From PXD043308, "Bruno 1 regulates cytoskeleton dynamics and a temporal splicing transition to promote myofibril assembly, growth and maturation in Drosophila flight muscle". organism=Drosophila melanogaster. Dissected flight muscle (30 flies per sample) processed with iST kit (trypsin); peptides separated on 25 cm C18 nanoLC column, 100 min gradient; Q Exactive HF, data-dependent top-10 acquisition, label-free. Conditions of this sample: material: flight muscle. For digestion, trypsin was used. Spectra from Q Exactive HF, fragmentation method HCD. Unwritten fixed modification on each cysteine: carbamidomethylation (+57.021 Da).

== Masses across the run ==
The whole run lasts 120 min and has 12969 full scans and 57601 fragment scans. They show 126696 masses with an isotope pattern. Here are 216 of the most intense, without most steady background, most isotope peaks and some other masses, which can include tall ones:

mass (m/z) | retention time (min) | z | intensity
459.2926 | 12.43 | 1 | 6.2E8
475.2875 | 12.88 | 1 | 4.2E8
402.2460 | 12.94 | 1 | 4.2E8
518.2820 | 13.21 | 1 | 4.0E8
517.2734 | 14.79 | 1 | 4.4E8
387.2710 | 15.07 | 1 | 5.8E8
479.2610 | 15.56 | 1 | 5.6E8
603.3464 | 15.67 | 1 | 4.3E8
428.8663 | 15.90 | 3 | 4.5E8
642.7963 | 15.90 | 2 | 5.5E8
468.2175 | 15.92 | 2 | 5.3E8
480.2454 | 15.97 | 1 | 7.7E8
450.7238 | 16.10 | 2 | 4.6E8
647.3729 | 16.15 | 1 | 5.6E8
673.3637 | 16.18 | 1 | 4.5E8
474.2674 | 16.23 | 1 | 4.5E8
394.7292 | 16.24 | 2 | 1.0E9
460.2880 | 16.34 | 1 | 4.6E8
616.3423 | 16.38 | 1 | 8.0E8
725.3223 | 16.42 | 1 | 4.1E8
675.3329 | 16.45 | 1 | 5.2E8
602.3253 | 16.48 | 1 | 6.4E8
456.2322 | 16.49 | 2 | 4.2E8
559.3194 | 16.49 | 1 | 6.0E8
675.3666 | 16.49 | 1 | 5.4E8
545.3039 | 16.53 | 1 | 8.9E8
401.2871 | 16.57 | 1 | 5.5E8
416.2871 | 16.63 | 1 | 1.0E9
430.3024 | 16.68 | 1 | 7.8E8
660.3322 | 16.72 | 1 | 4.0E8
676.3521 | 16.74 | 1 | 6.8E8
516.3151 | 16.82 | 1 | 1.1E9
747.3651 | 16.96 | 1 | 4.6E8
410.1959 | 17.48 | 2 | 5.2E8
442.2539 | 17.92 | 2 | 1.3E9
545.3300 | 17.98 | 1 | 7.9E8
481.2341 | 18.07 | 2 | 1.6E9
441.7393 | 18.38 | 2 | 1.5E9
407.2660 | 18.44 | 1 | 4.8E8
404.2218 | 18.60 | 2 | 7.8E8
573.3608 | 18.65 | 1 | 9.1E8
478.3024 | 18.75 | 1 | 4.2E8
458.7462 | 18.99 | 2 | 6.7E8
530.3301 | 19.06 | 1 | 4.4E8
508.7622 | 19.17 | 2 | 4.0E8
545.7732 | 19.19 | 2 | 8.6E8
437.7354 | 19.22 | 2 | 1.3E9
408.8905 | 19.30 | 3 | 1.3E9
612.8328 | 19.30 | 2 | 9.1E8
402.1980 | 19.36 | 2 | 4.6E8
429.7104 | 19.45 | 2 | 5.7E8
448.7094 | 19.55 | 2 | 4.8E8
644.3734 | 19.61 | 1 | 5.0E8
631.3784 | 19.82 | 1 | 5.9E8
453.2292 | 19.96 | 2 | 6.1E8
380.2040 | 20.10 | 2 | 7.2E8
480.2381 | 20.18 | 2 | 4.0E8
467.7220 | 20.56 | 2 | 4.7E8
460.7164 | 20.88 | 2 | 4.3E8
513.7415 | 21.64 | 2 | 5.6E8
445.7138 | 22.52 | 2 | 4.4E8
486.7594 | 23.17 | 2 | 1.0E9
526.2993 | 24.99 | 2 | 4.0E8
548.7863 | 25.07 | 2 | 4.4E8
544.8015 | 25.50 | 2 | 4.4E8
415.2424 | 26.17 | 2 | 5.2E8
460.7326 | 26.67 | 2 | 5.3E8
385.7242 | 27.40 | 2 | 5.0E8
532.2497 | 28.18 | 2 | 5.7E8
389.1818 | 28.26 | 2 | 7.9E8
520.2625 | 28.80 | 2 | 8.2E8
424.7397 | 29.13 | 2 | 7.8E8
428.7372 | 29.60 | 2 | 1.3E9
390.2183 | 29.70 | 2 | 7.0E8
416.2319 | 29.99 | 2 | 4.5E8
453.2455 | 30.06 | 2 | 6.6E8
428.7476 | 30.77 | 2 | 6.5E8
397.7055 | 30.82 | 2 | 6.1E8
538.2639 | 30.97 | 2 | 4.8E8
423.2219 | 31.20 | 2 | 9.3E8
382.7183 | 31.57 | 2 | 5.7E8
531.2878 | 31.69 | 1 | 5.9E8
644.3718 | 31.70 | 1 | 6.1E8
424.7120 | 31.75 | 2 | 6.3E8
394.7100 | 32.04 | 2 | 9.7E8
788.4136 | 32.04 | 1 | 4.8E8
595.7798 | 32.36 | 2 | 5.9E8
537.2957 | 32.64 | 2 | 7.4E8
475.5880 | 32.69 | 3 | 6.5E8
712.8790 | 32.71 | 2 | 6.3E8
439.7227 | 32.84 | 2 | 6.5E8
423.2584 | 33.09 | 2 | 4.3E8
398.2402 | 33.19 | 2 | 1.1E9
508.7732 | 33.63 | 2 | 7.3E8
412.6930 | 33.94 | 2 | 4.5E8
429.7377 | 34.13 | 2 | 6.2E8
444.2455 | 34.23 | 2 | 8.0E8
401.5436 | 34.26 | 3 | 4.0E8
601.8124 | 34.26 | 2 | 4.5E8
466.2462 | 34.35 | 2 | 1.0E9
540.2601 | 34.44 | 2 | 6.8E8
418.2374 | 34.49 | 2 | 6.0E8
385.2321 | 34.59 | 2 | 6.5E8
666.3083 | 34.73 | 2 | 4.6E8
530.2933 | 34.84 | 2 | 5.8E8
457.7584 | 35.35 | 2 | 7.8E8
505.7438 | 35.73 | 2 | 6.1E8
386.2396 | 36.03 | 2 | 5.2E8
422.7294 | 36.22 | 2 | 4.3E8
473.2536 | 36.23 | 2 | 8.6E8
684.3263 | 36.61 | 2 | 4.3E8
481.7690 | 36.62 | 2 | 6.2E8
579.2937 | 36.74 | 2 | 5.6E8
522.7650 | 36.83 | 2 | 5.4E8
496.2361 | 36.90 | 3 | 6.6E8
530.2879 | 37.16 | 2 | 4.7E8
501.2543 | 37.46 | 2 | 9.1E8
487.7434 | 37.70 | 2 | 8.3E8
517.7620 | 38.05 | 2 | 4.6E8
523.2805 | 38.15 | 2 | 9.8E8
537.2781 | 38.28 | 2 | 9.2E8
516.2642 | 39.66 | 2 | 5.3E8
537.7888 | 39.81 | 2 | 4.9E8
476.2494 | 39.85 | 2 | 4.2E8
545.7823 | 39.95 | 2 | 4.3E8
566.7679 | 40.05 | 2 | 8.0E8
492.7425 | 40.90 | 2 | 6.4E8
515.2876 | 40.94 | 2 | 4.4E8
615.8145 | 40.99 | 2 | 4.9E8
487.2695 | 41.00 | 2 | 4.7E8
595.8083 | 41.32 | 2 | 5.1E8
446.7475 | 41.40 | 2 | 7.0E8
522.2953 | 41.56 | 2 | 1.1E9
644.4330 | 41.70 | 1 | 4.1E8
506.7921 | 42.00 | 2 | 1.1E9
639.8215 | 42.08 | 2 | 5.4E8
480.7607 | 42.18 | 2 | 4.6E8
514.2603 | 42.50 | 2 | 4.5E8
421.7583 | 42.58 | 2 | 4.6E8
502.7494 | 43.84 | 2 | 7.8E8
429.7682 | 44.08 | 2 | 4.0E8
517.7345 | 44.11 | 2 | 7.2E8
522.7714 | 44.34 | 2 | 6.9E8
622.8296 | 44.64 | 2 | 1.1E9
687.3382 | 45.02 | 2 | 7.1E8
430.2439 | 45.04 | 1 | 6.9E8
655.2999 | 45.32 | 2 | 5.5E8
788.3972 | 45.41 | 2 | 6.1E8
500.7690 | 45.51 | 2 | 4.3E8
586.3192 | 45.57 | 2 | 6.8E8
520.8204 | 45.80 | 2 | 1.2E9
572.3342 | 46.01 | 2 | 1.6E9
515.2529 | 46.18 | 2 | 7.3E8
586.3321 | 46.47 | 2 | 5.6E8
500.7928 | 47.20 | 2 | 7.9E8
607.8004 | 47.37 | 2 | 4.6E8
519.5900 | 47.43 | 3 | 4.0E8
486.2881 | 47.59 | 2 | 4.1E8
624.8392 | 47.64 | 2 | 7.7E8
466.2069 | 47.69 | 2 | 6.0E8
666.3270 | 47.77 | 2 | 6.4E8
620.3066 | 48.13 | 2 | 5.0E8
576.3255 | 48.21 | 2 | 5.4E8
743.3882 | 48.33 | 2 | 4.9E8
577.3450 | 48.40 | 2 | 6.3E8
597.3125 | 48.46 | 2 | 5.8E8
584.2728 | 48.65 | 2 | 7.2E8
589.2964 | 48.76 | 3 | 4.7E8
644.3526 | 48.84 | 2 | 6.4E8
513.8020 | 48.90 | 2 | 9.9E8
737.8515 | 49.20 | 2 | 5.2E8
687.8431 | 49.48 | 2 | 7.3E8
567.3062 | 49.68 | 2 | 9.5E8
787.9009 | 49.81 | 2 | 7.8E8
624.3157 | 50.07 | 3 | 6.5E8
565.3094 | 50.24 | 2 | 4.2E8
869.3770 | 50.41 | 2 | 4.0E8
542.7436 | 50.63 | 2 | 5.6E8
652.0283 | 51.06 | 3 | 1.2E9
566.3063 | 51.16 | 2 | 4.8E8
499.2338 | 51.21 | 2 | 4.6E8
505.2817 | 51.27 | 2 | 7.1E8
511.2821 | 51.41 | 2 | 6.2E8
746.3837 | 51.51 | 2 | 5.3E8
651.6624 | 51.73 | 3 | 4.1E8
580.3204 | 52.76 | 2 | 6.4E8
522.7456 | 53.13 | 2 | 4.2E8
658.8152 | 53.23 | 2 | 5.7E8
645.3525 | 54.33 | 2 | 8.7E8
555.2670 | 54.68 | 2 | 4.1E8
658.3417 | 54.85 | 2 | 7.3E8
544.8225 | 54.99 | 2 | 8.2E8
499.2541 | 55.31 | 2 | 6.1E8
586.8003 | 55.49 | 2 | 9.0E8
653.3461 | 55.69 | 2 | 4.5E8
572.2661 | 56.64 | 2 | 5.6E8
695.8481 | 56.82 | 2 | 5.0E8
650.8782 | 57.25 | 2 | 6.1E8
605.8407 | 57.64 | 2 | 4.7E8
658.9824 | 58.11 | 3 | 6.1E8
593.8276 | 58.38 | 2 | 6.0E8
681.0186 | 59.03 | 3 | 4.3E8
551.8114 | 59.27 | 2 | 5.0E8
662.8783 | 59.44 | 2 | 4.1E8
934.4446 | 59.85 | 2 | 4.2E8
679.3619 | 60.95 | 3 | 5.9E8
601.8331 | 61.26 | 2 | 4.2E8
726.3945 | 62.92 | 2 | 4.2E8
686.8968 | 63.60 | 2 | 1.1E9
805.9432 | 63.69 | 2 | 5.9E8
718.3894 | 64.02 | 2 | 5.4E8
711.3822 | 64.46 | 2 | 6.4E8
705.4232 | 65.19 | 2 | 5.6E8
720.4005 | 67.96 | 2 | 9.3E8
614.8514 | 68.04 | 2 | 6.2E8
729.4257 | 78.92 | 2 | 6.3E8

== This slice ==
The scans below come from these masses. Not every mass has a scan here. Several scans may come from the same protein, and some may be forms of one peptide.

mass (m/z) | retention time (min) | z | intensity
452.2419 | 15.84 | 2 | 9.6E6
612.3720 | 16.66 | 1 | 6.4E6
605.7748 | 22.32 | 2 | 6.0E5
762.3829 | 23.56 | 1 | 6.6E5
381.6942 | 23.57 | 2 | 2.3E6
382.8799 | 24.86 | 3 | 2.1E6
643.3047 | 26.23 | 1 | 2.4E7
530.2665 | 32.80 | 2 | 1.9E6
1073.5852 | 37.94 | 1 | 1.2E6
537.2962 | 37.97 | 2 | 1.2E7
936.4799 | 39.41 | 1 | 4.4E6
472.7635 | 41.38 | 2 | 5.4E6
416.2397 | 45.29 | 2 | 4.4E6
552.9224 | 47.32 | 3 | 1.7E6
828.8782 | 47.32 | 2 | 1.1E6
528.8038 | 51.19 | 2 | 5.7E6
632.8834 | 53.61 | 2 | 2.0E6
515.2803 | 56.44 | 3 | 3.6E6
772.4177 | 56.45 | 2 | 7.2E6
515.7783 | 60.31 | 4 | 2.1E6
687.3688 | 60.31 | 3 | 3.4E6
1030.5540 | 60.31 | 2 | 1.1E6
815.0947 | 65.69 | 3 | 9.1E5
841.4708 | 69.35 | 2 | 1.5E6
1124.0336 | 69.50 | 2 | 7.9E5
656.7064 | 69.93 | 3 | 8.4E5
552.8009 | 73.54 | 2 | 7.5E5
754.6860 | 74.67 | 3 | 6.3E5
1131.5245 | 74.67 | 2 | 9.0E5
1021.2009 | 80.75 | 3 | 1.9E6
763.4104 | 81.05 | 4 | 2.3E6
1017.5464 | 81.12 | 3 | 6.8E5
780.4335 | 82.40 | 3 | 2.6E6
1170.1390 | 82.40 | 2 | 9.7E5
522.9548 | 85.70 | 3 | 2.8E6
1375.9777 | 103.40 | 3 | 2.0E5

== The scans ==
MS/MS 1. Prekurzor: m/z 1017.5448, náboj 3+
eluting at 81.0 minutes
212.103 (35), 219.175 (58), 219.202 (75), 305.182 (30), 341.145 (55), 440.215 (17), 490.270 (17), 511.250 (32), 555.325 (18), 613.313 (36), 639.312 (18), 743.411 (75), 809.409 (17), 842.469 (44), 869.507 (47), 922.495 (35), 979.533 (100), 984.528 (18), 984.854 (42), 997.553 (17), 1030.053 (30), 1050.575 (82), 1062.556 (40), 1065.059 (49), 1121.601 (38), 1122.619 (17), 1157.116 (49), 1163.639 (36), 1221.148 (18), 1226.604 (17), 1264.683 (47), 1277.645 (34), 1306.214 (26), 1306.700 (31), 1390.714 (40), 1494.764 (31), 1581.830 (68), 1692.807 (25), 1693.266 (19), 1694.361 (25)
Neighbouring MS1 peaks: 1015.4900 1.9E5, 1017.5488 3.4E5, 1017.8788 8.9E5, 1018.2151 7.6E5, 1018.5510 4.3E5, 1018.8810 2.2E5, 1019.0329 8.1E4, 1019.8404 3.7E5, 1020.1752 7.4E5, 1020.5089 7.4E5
Matched peaks:
* 212.103 = internal PN
* 305.182 = y3
* 341.145 = internal PNE
* 440.215 = b4
* 490.270 = y9^2
* 511.250 = internal PNEGL
* 555.325 = y5
* 743.411 = y7
* 809.409 = b8
* 842.469 = y8
* 922.495 = b9
* 979.533 = y9
* 1050.575 = y10
* 1062.556 = b11-18
* 1065.059 = y20^2
* 1121.601 = y21^2
* 1157.116 = y22^2
* 1163.639 = y11
* 1221.148 = y23^2
* 1226.604 = b12-17
* 1264.683 = y12
* 1306.214 = y25^2
* 1494.764 = y14
* 1581.830 = y15
ID: VPNEGLQAIASYLLSTETLAHVSTHLGTK
Confidence: 0.99
Source protein: Large ribosomal subunit protein mL44 (mRpL44, Q7K141)

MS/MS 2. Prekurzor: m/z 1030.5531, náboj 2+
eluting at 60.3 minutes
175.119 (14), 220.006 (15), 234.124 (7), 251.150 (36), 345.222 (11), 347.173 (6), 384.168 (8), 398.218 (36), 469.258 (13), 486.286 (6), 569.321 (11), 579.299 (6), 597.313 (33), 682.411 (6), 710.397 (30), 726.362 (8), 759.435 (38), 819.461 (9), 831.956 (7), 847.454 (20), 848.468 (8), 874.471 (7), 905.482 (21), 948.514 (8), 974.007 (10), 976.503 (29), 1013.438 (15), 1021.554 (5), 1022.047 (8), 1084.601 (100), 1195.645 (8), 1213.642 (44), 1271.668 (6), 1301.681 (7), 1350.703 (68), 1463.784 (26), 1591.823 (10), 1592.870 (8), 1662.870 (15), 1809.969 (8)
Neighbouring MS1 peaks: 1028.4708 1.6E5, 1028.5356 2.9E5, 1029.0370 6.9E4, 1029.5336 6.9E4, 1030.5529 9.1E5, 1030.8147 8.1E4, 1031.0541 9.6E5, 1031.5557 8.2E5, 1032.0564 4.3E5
Matched peaks:
* 175.119 = y1
* 251.150 = b2
* 345.222 = y3
* 347.173 = internal FAQ
* 398.218 = b3
* 469.258 = b4
* 569.321 = a5
* 579.299 = b5-18
* 597.313 = b5
* 710.397 = b6
* 759.435 = y7
* 819.461 = a7
* 831.956 = y15^2
* 847.454 = b7
* 874.471 = y8
* 905.482 = y16^2
* 974.007 = y17^2
* 976.503 = b8
* 1021.554 = p-18^2
* 1022.047 = p-17^2
* 1084.601 = y10
* 1195.645 = y11-18
* 1213.642 = y11
* 1301.681 = b11
* 1350.703 = y12
* 1463.784 = y13
* 1591.823 = y14
* 1662.870 = y15
* 1809.969 = y16
ID: LHFAQLHEPIDTLAEAVR
Confidence: 0.99
Source protein: Malic enzyme (Men, Q9NIW2)

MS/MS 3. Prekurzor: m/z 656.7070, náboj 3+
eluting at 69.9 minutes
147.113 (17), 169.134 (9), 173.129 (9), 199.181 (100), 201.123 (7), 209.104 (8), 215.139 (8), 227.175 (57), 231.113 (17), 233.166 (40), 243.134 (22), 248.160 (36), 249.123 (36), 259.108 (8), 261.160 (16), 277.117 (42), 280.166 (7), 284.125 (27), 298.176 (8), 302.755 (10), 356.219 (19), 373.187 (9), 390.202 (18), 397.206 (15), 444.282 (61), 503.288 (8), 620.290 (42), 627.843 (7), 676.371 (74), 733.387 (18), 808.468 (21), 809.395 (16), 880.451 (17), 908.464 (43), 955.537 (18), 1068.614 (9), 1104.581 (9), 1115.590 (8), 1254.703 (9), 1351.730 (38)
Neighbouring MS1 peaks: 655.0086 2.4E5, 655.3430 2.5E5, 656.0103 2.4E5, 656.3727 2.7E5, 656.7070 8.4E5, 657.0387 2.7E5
Matched peaks:
* 147.113 = y1
* 173.129 = internal VT-28
* 199.181 = a2
* 201.123 = internal VT
* 215.139 = internal LE-28
* 227.175 = b2
* 233.166 = internal FI-28
* 243.134 = internal LE
* 248.160 = y2
* 249.123 = internal EF-28
* 259.108 = internal EF-18
* 261.160 = internal FI
* 277.117 = internal EF
* 280.166 = internal PVT-18
* 284.125 = internal PGE
* 298.176 = internal PVT
* 356.219 = b3
* 390.202 = internal LEF
* 397.206 = internal IPGE
* 444.282 = y4
* 503.288 = b4
* 627.843 = y11^2
* 676.371 = y12^2
* 808.468 = y7
* 955.537 = y8
* 1068.614 = y9
* 1351.730 = y12
ID: LLEFIPGEIFHQVPVTK selected as M+1
Confidence: 0.99
Source protein: Hydroxylysine kinase (Hykk, Q8SY12)

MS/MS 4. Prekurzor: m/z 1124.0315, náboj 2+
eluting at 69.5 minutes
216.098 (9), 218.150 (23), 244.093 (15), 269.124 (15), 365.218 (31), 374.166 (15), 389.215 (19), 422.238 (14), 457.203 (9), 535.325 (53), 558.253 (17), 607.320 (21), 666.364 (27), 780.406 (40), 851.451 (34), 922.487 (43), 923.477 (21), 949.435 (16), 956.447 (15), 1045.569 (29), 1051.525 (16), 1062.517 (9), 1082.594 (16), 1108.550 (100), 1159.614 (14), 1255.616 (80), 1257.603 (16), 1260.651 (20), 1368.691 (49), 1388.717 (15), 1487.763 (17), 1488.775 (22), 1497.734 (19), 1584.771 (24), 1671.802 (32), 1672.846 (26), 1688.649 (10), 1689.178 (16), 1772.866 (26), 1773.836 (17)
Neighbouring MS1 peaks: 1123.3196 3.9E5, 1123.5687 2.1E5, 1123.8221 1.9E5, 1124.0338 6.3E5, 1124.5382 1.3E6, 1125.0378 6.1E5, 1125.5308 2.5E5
Matched peaks:
* 216.098 = internal TN
* 218.150 = y2
* 269.124 = b3-18
* 365.218 = y3
* 374.166 = b4
* 457.203 = b5-18
* 535.325 = y5
* 558.253 = b6-18
* 666.364 = y6
* 780.406 = y7
* 851.451 = y8
* 922.487 = y9
* 1051.525 = y10
* 1108.550 = y11
* 1255.616 = y12
* 1368.691 = y13
* 1497.734 = y14
* 1584.771 = y15
* 1671.802 = y16
* 1772.866 = y17
ID: ATNSTTSSELFGEAANMGLFAK
Confidence: 0.99
Source protein: LD29159p (CT34370, Q9VR55)

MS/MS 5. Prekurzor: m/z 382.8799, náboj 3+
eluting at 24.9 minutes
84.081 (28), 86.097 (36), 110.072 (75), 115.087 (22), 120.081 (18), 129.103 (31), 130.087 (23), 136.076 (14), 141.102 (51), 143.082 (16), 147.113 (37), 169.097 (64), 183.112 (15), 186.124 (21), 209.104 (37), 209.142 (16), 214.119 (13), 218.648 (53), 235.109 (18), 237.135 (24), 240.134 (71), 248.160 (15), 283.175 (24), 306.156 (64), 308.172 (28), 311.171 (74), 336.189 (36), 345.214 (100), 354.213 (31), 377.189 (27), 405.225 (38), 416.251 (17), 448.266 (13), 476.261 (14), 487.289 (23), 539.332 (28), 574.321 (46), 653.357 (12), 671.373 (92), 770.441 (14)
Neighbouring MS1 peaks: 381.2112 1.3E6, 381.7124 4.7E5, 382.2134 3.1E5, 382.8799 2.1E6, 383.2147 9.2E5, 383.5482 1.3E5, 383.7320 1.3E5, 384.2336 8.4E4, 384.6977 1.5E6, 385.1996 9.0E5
Matched peaks:
* 84.081 = immonium K-17
* 129.103 = y1-18
* 130.087 = y1-17
* 147.113 = y1
* 311.171 = y9^3
* 345.214 = y3
* 416.251 = b4
ID: SKTVSPMATPK
Confidence: 0.50
Source protein: FLICE-associated huge protein, isoform A (FLASH, Q7K0L8), if the peptide is right

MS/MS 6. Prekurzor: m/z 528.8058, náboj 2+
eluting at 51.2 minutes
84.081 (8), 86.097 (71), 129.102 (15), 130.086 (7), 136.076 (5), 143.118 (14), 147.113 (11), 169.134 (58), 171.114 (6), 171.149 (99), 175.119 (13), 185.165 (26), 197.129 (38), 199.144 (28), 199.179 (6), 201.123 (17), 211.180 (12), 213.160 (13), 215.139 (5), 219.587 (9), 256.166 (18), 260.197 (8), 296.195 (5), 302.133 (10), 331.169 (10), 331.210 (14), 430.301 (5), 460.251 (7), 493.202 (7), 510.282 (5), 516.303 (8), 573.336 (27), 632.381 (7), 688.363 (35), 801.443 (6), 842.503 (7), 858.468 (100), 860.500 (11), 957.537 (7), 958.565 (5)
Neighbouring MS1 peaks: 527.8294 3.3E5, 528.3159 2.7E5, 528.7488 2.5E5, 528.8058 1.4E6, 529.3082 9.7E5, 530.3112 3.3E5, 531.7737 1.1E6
Matched peaks:
* 86.097 = immonium L/I
* 143.118 = internal GI-28
* 171.114 = internal GI
* 171.149 = a2
* 175.119 = y1
* 199.144 = b2
* 256.166 = b3
* 331.210 = y3
* 460.251 = y4
* 573.336 = y5
* 688.363 = y6
* 801.443 = y7
* 858.468 = y8
* 957.537 = y9
ID: VVGIDLEGVR
Confidence: 0.99
Source protein: GCR 1 protein (GCR 1, Q23709)

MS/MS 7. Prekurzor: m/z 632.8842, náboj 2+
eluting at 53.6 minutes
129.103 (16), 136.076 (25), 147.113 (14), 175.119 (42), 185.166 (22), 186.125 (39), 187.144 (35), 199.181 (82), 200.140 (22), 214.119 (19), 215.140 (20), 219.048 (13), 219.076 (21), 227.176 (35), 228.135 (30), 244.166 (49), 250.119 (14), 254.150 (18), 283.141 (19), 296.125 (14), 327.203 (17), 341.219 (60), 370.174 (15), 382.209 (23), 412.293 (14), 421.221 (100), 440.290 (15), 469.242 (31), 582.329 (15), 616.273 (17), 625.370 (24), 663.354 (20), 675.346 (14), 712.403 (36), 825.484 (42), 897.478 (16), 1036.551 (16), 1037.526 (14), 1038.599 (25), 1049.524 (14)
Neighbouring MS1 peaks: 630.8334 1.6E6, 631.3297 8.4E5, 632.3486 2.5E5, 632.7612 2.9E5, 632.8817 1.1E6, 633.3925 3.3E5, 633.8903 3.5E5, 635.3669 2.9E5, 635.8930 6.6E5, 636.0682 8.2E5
Matched peaks:
* 129.103 = y1-18
* 147.113 = y1
* 199.181 = a2
* 227.176 = b2
* 244.166 = y2
* 283.141 = internal PNA
* 327.203 = internal INV
* 341.219 = b3
* 370.174 = internal SPNA
* 382.209 = internal PNAV
* 412.293 = a4
* 440.290 = b4
* 625.370 = y6
* 712.403 = y7
* 825.484 = y8
* 1038.599 = y10
ID: LINVLSPNAVPK
Confidence: 0.99
Source protein: Muscle-specific protein 20 (Mp20, P14318)

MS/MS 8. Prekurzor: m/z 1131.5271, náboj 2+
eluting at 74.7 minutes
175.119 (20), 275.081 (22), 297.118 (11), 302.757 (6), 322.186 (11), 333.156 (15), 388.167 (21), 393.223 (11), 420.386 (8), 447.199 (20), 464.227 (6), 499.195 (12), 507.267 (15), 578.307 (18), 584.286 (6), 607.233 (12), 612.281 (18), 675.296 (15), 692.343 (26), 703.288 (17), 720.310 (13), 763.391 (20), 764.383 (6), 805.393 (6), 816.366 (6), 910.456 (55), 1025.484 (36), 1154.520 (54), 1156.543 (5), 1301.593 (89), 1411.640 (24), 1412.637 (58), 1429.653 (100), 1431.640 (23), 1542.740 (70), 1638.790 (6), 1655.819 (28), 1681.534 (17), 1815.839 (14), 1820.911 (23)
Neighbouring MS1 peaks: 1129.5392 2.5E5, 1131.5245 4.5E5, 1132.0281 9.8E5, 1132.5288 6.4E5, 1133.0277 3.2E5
Matched peaks:
* 175.119 = y1
* 275.081 = internal NC
* 322.186 = y2
* 333.156 = b3
* 388.167 = internal NCL
* 393.223 = y3
* 447.199 = b4
* 507.267 = y4
* 578.307 = y5
* 607.233 = b5
* 692.343 = y6
* 703.288 = b6-17
* 720.310 = b6
* 763.391 = y7
* 816.366 = b7-17
* 910.456 = y8
* 1025.484 = y9
* 1154.520 = y10
* 1301.593 = y11
* 1411.640 = y12-18
* 1412.637 = y12-17
* 1429.653 = y12
* 1542.740 = y13
* 1638.790 = y14-17
* 1655.819 = y14
* 1815.839 = y15
ID: FGQNCLIQFEDFANANAFR
Confidence: 0.99
Source protein: Malic enzyme (Men, Q9NIW2)

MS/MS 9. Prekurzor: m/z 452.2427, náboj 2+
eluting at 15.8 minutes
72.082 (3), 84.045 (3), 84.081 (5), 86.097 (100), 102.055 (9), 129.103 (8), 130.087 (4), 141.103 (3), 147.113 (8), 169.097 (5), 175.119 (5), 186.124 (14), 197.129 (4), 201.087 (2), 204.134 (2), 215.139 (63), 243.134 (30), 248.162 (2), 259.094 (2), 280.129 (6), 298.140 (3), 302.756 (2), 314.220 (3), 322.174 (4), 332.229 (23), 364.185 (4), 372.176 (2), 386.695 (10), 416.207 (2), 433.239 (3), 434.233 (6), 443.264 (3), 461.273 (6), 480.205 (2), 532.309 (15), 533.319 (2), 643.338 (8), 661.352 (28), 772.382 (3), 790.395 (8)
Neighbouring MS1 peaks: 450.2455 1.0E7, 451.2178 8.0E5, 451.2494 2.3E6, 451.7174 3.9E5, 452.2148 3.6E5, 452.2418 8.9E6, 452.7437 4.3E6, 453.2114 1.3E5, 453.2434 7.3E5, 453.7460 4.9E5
Matched peaks:
* 72.082 = immonium V
* 84.045 = immonium E-18
* 84.081 = immonium K-17
* 86.097 = immonium L/I
* 102.055 = a1
* 129.103 = y1-18
* 130.087 = y1-17
* 147.113 = y1
* 215.139 = a2
* 243.134 = b2
* 248.162 = y2
* 322.174 = y7-18^2
* 372.176 = b3
* 532.309 = y6
* 643.338 = y7-18
* 661.352 = y7
ID: ELEGVAGTK
Confidence: 0.35
Not ruled out: LEEGVAGTK (prob. 0.15)
Source protein: RE08455p (CG4752, Q8MS45), if the peptide is right

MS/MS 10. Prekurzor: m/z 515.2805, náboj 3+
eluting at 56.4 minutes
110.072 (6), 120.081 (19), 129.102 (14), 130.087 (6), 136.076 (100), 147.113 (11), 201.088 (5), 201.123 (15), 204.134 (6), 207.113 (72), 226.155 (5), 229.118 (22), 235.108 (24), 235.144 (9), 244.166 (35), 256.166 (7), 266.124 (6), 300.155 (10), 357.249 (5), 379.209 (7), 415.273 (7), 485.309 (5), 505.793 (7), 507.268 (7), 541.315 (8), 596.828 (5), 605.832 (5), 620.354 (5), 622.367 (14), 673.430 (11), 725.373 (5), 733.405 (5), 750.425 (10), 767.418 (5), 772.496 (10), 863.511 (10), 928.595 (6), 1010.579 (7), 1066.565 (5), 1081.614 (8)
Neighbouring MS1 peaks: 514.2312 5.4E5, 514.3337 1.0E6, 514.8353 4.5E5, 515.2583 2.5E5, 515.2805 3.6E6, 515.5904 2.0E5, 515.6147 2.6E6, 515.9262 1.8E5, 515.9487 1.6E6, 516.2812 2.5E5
Matched peaks:
* 110.072 = immonium H
* 120.081 = immonium F
* 129.102 = y1-18
* 130.087 = y1-17
* 136.076 = immonium Y
* 147.113 = y1
* 201.088 = internal EA
* 201.123 = internal VE-28
* 207.113 = a2
* 226.155 = y2-18
* 229.118 = internal VE
* 235.108 = b2
* 244.166 = y2
* 266.124 = internal QH
* 300.155 = internal VEA
* 357.249 = y3
* 379.209 = internal LQH
* 485.309 = y4
* 505.793 = y8^2
* 507.268 = internal LQHQ
* 541.315 = y9^2
* 596.828 = y10-18^2
* 605.832 = y10^2
* 622.367 = y5
* 733.405 = y6-17
* 750.425 = y6
* 863.511 = y7
* 1010.579 = y8
* 1081.614 = y9
ID: AYVEAFLQHQLPK
Confidence: 0.99
Source protein: Large ribosomal subunit protein mL44 (mRpL44, Q7K141)

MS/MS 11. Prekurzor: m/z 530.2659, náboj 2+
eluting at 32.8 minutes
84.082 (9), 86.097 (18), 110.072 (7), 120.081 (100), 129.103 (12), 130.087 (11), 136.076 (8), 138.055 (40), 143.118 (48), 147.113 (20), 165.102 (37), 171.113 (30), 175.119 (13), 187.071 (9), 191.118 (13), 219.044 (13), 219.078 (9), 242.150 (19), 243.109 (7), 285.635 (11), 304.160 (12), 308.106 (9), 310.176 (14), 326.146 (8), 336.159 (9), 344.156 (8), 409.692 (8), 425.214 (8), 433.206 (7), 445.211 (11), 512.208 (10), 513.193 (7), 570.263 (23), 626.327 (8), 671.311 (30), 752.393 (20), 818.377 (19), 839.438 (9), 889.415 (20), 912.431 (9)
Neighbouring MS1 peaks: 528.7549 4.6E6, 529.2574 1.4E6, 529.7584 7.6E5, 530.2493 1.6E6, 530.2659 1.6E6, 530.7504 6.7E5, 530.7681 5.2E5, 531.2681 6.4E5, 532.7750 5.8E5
Matched peaks:
* 86.097 = immonium L/I
* 110.072 = immonium H
* 120.081 = immonium F
* 143.118 = a2
* 171.113 = b2
* 175.119 = y1
* 242.150 = b3
* 285.635 = y4^2
* 304.160 = y2
* 336.159 = y5^2
* 409.692 = y6^2
* 433.206 = y3
* 445.211 = y7^2
* 570.263 = y4
* 671.311 = y5
* 818.377 = y6
* 889.415 = y7
ID: GLAFTHEER
Confidence: 0.99
Source protein: Malic enzyme (Men, Q9NIW2)

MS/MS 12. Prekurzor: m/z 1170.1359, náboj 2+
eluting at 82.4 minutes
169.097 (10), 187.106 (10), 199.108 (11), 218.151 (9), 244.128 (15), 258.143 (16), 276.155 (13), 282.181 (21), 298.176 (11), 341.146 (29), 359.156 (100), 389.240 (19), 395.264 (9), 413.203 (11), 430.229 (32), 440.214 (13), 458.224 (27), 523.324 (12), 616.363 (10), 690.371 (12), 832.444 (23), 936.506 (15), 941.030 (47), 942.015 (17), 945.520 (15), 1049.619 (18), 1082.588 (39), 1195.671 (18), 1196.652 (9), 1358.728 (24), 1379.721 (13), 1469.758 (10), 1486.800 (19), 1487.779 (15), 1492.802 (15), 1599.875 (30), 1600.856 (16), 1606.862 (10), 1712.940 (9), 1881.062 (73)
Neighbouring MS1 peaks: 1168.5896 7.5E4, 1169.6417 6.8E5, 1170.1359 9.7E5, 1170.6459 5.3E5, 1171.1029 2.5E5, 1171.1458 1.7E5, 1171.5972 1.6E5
Matched peaks:
* 169.097 = internal PA
* 244.128 = b3
* 258.143 = y2-18
* 276.155 = y2
* 282.181 = internal PAL
* 341.146 = b4-18
* 359.156 = b4
* 389.240 = y3
* 395.264 = internal PALL
* 430.229 = a5
* 440.214 = b5-18
* 458.224 = b5
* 523.324 = internal PALLQ
* 616.363 = y5
* 832.444 = y7
* 941.030 = y16^2
* 945.520 = y8
* 1082.588 = y9
* 1195.671 = y10
* 1358.728 = y11
* 1469.758 = y12-17
* 1486.800 = y12
* 1599.875 = y13
* 1712.940 = y14
* 1881.062 = y16
ID: SGVDVPALLQYIHLSENIIEK selected as M+1
Confidence: 0.99
Source protein: LD29159p (CT34370, Q9VR55)

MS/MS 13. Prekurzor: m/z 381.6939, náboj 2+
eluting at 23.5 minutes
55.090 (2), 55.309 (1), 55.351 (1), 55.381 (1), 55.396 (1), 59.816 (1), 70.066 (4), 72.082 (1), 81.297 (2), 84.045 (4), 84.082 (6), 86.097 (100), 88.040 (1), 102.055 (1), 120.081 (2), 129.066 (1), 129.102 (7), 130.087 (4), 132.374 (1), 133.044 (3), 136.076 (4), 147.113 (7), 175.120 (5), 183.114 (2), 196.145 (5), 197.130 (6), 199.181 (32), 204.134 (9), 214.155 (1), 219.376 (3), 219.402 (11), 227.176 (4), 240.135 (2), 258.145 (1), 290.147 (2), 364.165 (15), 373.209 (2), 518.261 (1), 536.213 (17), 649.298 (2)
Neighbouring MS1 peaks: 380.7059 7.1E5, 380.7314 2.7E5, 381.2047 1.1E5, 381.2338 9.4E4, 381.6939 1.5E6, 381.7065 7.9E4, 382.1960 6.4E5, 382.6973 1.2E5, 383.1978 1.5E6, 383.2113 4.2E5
Matched peaks:
* 84.082 = immonium K-17
* 86.097 = immonium L/I
* 88.040 = immonium D
* 129.102 = y1-18
* 130.087 = y1-17
* 133.044 = immonium C(cam)
* 147.113 = y1
* 199.181 = a2
* 204.134 = y2
* 227.176 = b2
* 364.165 = y3
* 536.213 = y5
* 649.298 = y6
ID: LLGDCGK
Confidence: 0.98
Source protein: Large ribosomal subunit protein mL44 (mRpL44, Q7K141)

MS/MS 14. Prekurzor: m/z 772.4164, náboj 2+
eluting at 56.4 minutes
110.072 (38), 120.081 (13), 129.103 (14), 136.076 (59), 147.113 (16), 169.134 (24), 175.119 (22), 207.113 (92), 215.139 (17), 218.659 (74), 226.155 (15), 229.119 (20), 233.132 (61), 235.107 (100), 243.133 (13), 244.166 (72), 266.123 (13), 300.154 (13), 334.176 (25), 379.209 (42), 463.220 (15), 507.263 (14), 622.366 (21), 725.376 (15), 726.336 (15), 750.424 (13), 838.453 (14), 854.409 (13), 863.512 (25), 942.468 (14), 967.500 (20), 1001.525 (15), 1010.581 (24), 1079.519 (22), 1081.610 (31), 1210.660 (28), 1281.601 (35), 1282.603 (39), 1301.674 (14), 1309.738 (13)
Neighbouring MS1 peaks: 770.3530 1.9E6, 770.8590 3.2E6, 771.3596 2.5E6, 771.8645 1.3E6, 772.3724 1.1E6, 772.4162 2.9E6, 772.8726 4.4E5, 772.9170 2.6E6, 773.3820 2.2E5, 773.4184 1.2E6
The same neutral mass as scan 10, in a different charge state and at about the same time. Recurring here: scan 10's b2, y1, y2, y5, y6, y7, y8 and y9.
Matched peaks:
* 110.072 = immonium H
* 120.081 = immonium F
* 129.103 = y1-18
* 136.076 = immonium Y
* 147.113 = y1
* 207.113 = a2
* 226.155 = y2-18
* 229.119 = internal VE
* 235.107 = b2
* 244.166 = y2
* 266.123 = internal QH
* 300.154 = internal VEA
* 334.176 = b3
* 379.209 = internal LQH
* 463.220 = b4
* 622.366 = y5
* 750.424 = y6
* 863.512 = y7
* 1010.581 = y8
* 1081.610 = y9
* 1210.660 = y10
* 1309.738 = y11
ID: AYVEAFLQHQLPK
Confidence: 0.99
Source protein: Large ribosomal subunit protein mL44 (mRpL44, Q7K141)

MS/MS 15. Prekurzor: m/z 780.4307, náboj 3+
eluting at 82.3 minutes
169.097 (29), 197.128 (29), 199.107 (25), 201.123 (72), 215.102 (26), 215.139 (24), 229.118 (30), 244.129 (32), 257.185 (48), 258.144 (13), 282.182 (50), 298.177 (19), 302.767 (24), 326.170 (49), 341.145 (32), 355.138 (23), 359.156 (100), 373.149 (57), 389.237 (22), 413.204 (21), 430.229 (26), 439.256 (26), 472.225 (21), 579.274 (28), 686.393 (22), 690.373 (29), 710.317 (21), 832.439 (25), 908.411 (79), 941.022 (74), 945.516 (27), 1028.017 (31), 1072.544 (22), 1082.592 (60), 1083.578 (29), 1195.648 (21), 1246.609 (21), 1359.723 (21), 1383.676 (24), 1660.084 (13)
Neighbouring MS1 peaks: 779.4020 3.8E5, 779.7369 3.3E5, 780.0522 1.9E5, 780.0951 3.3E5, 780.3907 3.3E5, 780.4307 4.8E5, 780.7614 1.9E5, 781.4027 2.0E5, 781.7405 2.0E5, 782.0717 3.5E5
Matched peaks:
* 244.129 = b3
* 258.144 = y2-18
* 282.182 = internal PAL
* 341.145 = b4-18
* 359.156 = b4
* 389.237 = y3
* 832.439 = y7
* 941.022 = y16^2
* 945.516 = y8
* 1082.592 = y9
* 1195.648 = y10
ID: SGVDVPALLQYIHLSENIIEK selected as M+1
Confidence: 0.90
Source protein: LD29159p (CT34370, Q9VR55)

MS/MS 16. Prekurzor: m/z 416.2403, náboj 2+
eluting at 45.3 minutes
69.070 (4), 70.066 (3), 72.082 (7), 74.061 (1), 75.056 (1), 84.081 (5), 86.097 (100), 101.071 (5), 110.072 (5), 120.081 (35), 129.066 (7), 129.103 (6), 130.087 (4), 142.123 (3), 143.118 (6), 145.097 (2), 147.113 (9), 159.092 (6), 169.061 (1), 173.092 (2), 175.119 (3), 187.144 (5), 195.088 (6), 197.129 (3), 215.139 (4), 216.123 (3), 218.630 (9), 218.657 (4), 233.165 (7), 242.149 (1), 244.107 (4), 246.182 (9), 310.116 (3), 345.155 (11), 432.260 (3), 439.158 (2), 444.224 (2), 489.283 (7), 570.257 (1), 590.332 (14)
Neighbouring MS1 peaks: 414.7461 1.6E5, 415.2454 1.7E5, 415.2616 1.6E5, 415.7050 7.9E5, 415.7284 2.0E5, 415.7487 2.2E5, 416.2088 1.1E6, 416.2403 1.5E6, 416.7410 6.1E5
Matched peaks:
* 72.082 = immonium V
* 74.061 = immonium T
* 84.081 = immonium K-17
* 86.097 = immonium L/I
* 101.071 = a2
* 129.066 = b2
* 129.103 = y1-18
* 130.087 = y1-17
* 147.113 = y1
* 159.092 = immonium W
* 187.144 = internal IT-28
* 197.129 = internal IT-18
* 215.139 = internal IT
* 242.149 = b3
* 244.107 = internal GW
* 246.182 = y2
* 345.155 = internal TGW
* 432.260 = y3
* 444.224 = internal TGWV
* 489.283 = y4
* 590.332 = y5
ID: AGITGWVK
Confidence: 0.99
Source protein: acylphosphatase (BcDNA:RH62365, Q9VMR9)

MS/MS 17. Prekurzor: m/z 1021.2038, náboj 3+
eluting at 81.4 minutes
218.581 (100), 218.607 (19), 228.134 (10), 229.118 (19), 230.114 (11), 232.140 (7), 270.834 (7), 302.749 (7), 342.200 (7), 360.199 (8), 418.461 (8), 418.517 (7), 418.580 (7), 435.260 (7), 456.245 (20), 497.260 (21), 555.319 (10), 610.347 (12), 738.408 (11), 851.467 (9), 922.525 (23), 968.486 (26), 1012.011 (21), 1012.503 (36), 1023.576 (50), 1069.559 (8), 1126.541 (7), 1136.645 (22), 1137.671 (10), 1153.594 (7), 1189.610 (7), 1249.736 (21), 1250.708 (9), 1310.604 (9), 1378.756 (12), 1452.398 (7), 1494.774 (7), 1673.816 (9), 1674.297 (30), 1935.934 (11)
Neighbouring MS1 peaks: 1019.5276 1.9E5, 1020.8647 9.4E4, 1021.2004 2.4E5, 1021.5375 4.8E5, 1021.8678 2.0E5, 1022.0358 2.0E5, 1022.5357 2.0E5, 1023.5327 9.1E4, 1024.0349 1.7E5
Matched peaks: none made
ID: unknown

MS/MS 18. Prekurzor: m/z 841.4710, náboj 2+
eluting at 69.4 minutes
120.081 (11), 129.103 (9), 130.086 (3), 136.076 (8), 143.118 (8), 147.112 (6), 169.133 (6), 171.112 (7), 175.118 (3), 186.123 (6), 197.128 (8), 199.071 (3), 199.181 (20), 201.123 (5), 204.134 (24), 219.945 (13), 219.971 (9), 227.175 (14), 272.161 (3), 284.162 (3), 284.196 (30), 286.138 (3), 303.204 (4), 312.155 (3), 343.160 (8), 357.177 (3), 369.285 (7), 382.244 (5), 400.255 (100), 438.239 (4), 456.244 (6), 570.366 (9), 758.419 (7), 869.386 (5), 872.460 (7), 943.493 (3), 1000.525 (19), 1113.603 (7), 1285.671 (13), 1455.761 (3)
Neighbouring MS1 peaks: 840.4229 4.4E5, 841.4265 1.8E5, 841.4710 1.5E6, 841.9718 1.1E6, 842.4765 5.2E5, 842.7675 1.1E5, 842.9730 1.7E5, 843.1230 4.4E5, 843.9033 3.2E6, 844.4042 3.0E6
Matched peaks:
* 129.103 = y1-18
* 130.086 = y1-17
* 143.118 = internal LG-28
* 147.112 = y1
* 169.133 = internal PV-28
* 171.112 = internal LG
* 186.123 = y2-18
* 197.128 = internal PV
* 199.181 = a2
* 204.134 = y2
* 227.175 = b2
* 284.196 = b3
* 286.138 = internal LGD
* 303.204 = y3
* 343.160 = internal GLGD
* 357.177 = internal DLGA
* 382.244 = y4-18
* 400.255 = y4
* 570.366 = y6
* 758.419 = y8
* 872.460 = y9
* 943.493 = y10
* 1000.525 = y11
* 1113.603 = y12
* 1285.671 = y14
* 1455.761 = y16
ID: ILGLGDLGANGMGIPVGK
Confidence: 0.99
Source protein: Malic enzyme (Men, Q9NIW2)

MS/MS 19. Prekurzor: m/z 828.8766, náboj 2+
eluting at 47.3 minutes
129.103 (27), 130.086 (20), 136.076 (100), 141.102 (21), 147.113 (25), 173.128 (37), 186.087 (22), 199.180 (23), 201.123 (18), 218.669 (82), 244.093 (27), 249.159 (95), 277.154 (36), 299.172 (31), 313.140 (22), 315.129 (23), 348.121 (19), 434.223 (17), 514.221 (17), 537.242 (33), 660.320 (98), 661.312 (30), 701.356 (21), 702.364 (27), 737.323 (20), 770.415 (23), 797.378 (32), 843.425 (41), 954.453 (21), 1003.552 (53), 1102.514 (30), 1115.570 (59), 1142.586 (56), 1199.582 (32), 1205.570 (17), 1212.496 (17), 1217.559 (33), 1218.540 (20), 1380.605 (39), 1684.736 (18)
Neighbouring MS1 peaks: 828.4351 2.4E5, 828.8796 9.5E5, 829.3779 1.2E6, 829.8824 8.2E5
Matched peaks:
* 129.103 = y1-18
* 130.086 = y1-17
* 136.076 = immonium Y
* 147.113 = y1
* 249.159 = a2
* 277.154 = b2
* 434.223 = y4
* 660.320 = y6
* 797.378 = y7
* 1102.514 = y10
* 1380.605 = y12
ID: YLYDSAFHPETGEK
Confidence: 0.90
Source protein: Sideroflexin-1-3 (Sfxn1-3, Q9VN13)

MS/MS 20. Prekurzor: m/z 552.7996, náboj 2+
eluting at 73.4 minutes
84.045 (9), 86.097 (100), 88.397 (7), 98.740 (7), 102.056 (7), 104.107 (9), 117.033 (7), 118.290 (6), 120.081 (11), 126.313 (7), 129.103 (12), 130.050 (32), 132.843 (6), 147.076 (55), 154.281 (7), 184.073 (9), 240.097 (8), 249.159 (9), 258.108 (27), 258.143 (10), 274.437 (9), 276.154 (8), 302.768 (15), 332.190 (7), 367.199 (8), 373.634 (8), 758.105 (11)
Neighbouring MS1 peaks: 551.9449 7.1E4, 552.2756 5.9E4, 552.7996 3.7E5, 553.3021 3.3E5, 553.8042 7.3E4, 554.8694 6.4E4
Matched peaks: none made
ID: not identified

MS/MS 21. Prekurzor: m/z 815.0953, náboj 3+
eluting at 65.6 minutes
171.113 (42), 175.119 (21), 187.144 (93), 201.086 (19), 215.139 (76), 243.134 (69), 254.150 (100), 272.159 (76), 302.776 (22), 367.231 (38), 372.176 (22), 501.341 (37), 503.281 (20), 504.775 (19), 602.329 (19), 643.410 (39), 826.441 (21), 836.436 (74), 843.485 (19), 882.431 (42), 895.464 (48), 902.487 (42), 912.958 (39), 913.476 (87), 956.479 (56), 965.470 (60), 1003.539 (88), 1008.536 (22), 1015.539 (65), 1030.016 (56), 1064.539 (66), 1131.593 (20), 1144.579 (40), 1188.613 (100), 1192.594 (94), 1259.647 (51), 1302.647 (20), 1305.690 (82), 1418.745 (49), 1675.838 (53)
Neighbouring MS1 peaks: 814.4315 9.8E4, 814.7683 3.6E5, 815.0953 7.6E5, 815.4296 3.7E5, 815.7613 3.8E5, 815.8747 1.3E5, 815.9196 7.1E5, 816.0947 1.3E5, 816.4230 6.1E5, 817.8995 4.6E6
Matched peaks:
* 171.113 = b2
* 175.119 = y1
* 187.144 = internal TI-28
* 201.086 = internal EA
* 215.139 = internal TI
* 254.150 = b3-18
* 272.159 = b3
* 367.231 = b4-18
* 602.329 = y5
* 836.436 = y7
* 912.958 = y16^2
* 956.479 = y17^2
* 965.470 = y8
* 1030.016 = y18^2
* 1064.539 = y9
* 1192.594 = y10
* 1305.690 = y11
* 1418.745 = y12
ID: AVTIFSPDGHLLQVEYAQEAVR
Confidence: 0.99
Source protein: Proteasome subunit alpha type-7-1 (Prosalpha4, P22769)
Probably mixed in: LEEAGGATSAQIELNK (2+, m/z 815.92): b2 243.134, b3 372.176, y4 503.281, y9 1003.539, y11 1131.593, y12 1188.613

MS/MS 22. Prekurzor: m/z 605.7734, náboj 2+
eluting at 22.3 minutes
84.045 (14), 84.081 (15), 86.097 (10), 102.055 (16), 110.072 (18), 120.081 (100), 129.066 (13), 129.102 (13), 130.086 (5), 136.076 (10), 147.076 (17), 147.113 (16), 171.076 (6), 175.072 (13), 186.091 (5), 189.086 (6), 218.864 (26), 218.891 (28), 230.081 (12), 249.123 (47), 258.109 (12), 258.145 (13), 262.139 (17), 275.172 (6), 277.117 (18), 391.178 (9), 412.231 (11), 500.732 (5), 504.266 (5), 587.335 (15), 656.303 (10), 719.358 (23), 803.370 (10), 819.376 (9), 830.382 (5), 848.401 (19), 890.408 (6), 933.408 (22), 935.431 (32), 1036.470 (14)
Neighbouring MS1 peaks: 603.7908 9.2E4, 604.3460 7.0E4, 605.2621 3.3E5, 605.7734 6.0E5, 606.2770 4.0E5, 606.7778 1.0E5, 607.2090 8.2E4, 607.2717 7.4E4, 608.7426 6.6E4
Matched peaks:
* 84.045 = immonium E-18
* 84.081 = immonium K-17
* 86.097 = immonium L/I
* 102.055 = immonium E
* 129.102 = y1-18
* 130.086 = y1-17
* 147.076 = a2
* 147.113 = y1
* 175.072 = b2
* 258.109 = b3-18
* 262.139 = y2
* 391.178 = y3
* 504.266 = y4
* 719.358 = y6
* 830.382 = y7-18
* 848.401 = y7
* 935.431 = y8
* 1036.470 = y9
ID: SSTSETNLEDK
Confidence: 0.99
Source protein: Malic enzyme (Men, Q9NIW2)

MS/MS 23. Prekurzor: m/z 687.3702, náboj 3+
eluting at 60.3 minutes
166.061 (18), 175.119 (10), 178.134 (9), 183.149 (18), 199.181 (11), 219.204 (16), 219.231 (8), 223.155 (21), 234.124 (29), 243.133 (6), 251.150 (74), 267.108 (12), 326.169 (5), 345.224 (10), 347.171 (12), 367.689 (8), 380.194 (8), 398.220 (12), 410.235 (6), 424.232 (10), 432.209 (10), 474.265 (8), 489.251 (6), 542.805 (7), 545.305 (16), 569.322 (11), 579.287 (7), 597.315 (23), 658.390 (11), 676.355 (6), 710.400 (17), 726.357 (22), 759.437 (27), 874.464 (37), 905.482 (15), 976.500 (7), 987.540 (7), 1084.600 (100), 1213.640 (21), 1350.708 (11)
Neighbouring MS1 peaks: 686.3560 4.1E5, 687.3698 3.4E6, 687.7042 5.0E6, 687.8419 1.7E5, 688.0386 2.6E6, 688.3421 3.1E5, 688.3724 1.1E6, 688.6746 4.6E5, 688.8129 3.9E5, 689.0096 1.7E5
Same neutral mass as scan 2, in a different charge state and at about the same time. Recurring here: that scan's y1, y3, y7, y8, y10, y11, y12 and y16^2.
Matched peaks:
* 175.119 = y1
* 223.155 = a2
* 251.150 = b2
* 267.108 = internal HE
* 326.169 = internal PID
* 345.224 = y3
* 347.171 = internal FAQ
* 380.194 = internal LHE
* 398.220 = b3
* 424.232 = b7^2
* 474.265 = y4
* 542.805 = y10^2
* 545.305 = y5
* 569.322 = a5
* 597.315 = b5
* 658.390 = y6
* 710.400 = b6
* 759.437 = y7
* 874.464 = y8
* 905.482 = y16^2
* 976.500 = b8
* 987.540 = y9
* 1084.600 = y10
* 1213.640 = y11
* 1350.708 = y12
ID: LHFAQLHEPIDTLAEAVR
Confidence: 0.99
Source protein: Malic enzyme (Men, Q9NIW2)

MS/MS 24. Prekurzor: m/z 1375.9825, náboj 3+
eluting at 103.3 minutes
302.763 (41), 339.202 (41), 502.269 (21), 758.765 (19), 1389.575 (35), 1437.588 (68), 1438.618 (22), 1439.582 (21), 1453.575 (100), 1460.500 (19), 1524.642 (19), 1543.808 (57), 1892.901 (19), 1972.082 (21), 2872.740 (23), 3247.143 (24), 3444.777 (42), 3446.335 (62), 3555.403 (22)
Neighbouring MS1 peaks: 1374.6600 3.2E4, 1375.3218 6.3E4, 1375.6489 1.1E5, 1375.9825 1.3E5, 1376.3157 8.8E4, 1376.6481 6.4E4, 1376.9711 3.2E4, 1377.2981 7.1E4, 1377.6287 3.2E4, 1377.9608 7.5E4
Matched peaks: none made
ID: no reliable match

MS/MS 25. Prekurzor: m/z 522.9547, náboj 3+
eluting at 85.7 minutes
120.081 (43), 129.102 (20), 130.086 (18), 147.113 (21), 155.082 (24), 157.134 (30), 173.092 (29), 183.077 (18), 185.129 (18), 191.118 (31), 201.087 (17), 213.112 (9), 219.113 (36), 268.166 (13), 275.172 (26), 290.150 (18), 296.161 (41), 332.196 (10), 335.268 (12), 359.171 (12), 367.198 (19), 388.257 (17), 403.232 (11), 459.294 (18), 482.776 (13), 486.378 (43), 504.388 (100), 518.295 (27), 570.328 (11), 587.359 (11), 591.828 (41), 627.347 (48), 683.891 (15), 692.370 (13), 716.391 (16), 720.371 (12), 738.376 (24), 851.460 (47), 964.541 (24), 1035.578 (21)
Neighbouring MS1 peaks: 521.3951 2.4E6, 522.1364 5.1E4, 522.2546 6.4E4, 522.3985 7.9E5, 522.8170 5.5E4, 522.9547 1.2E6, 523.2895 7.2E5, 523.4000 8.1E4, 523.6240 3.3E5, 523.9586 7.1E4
Matched peaks:
* 129.102 = y1-18
* 130.086 = y1-17
* 147.113 = y1
* 482.776 = y8^2
* 716.391 = b5
* 720.371 = y6-18
* 738.376 = y6
* 851.460 = y7
* 964.541 = y8
ID: M[Oxidation]WRLLIYELDAK
Confidence: 0.30
Source protein: BcDNA.LD23634 (BcDNA.LD23634, Q9V3Y5), if the peptide is right

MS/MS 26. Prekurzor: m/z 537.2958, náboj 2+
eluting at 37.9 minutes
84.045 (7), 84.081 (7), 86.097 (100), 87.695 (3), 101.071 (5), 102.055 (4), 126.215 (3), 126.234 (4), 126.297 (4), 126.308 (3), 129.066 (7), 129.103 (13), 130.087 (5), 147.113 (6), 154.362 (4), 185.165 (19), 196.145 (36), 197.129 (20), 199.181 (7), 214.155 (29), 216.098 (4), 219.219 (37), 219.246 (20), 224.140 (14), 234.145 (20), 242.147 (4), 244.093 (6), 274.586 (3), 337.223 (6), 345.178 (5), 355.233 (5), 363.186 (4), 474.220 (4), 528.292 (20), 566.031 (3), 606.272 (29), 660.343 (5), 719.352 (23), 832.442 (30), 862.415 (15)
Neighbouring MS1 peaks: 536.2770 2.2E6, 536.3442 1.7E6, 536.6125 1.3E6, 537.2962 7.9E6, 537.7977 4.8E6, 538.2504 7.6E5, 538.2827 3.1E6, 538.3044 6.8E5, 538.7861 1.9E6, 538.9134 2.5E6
Matched peaks:
* 84.045 = immonium E-18
* 84.081 = immonium K-17
* 86.097 = immonium L/I
* 101.071 = a1
* 102.055 = immonium E
* 129.103 = y1-18
* 130.087 = y1-17
* 147.113 = y1
* 214.155 = a2
* 216.098 = internal NE-28
* 224.140 = b2-18
* 234.145 = y2
* 242.147 = b2
* 244.093 = internal NE
* 337.223 = b3-18
* 345.178 = y3-18
* 355.233 = b3
* 363.186 = y3
* 474.220 = y4-18
* 528.292 = p-18^2
* 606.272 = y5
* 719.352 = y6
* 832.442 = y7
ID: QILLNEESK
Confidence: 0.99
Source protein: GCR 1 protein (GCR 1, Q23709)

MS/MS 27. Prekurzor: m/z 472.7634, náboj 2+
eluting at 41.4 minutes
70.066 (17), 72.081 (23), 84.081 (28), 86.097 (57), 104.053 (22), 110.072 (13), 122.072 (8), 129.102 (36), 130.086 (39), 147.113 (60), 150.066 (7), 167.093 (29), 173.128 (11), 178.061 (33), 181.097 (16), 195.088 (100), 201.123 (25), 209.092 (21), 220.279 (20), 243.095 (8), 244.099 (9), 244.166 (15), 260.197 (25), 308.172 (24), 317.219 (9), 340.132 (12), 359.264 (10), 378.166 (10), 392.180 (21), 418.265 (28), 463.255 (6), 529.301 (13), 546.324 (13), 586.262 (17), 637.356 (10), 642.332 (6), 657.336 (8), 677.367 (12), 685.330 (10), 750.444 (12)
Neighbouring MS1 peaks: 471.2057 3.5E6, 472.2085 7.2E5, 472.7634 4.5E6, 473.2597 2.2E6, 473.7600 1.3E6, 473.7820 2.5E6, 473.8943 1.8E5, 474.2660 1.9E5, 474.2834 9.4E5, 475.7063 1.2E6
Matched peaks:
* 72.081 = immonium V
* 84.081 = immonium K-17
* 86.097 = immonium L/I
* 110.072 = immonium H
* 129.102 = y1-18
* 130.086 = y1-17
* 147.113 = y1
* 167.093 = a2
* 195.088 = b2
* 260.197 = y2
* 308.172 = b3
* 359.264 = y3
* 378.166 = internal YDV
* 392.180 = internal IYD
* 586.262 = b5
* 637.356 = y5
* 657.336 = a6
* 685.330 = b6
* 750.444 = y6
ID: GHIYDVLK
Confidence: 0.99
Source protein: Malic enzyme (Men, Q9NIW2)

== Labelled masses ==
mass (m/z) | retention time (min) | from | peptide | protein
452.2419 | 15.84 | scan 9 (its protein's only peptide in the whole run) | ELEGVAGTK (only a guess) | RE08455p (Q8MS45), if the peptide is right (rests on one peptide)
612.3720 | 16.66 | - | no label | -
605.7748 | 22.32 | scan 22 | SSTSETNLEDK | Men
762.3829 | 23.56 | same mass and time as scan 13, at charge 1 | LLGDCGK | mRpL44
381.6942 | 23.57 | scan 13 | LLGDCGK | mRpL44
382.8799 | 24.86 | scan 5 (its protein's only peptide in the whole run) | SKTVSPMATPK (uncertain) | FLASH, if the peptide is right (rests on one peptide)
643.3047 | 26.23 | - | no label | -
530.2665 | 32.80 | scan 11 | GLAFTHEER | Men
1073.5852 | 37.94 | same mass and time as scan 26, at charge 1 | QILLNEESK | GCR 1
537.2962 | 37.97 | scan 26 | QILLNEESK | GCR 1
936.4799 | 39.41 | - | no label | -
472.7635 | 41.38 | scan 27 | GHIYDVLK | Men
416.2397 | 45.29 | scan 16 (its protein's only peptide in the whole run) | AGITGWVK | acylphosphatase (Q9VMR9) (rests on one peptide)
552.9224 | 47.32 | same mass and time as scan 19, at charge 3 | YLYDSAFHPETGEK | Sfxn1-3
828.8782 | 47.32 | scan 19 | YLYDSAFHPETGEK | Sfxn1-3
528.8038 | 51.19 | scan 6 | VVGIDLEGVR | GCR 1
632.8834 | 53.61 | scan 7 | LINVLSPNAVPK | Mp20
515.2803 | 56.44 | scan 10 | AYVEAFLQHQLPK | mRpL44
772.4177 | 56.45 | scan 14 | AYVEAFLQHQLPK | mRpL44
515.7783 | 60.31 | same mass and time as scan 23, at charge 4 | LHFAQLHEPIDTLAEAVR | Men
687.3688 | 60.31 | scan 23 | LHFAQLHEPIDTLAEAVR | Men
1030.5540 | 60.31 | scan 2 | LHFAQLHEPIDTLAEAVR | Men
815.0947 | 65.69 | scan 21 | AVTIFSPDGHLLQVEYAQEAVR | Prosalpha4
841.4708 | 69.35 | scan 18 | ILGLGDLGANGMGIPVGK | Men
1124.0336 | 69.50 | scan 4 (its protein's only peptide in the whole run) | ATNSTTSSELFGEAANMGLFAK | LD29159p (Q9VR55) (rests on one peptide)
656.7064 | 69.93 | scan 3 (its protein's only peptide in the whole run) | LLEFIPGEIFHQVPVTK selected as M+1 | Hykk (rests on one peptide)
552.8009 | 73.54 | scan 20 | no label | -
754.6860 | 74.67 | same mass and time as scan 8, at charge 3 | FGQNCLIQFEDFANANAFR | Men
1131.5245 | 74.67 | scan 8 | FGQNCLIQFEDFANANAFR | Men
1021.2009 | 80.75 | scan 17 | no label | -
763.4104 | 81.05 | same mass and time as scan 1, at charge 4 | VPNEGLQAIASYLLSTETLAHVSTHLGTK | mRpL44
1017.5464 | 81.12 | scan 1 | VPNEGLQAIASYLLSTETLAHVSTHLGTK | mRpL44
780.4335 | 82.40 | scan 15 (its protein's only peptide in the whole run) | SGVDVPALLQYIHLSENIIEK selected as M+1 | LD29159p (Q9VR55) (rests on one peptide)
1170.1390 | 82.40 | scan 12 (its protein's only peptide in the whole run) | SGVDVPALLQYIHLSENIIEK selected as M+1 | LD29159p (Q9VR55) (rests on one peptide)
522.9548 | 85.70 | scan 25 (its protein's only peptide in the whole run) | M[Oxidation]WRLLIYELDAK (only a guess) | BcDNA.LD23634 (Q9V3Y5), if the peptide is right (rests on one peptide)
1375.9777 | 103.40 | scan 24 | no label | -

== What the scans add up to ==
- Scans 1, 10, 13 and 14: 3 peptides of Large ribosomal subunit protein mL44 (mRpL44, Q7K141). These scans cover residues 141-182 and 263-269 of its 334 residues.
- Scans 2, 8, 11, 18, 22, 23 and 27: 6 peptides of Malic enzyme (Men, Q9NIW2). These scans cover residues 175-185, 230-238, 334-341, 359-376, 439-457 and 557-574 of its 763 residues.
- Scans 4, 12 and 15: 2 peptides of LD29159p (CT34370, Q9VR55). These scans cover residues 89-110 and 143-163 of its 241 residues.
- Scans 6 and 26: 2 peptides of GCR 1 protein (GCR 1, Q23709). These scans cover residues 85-93 and 135-144 of its 188 residues.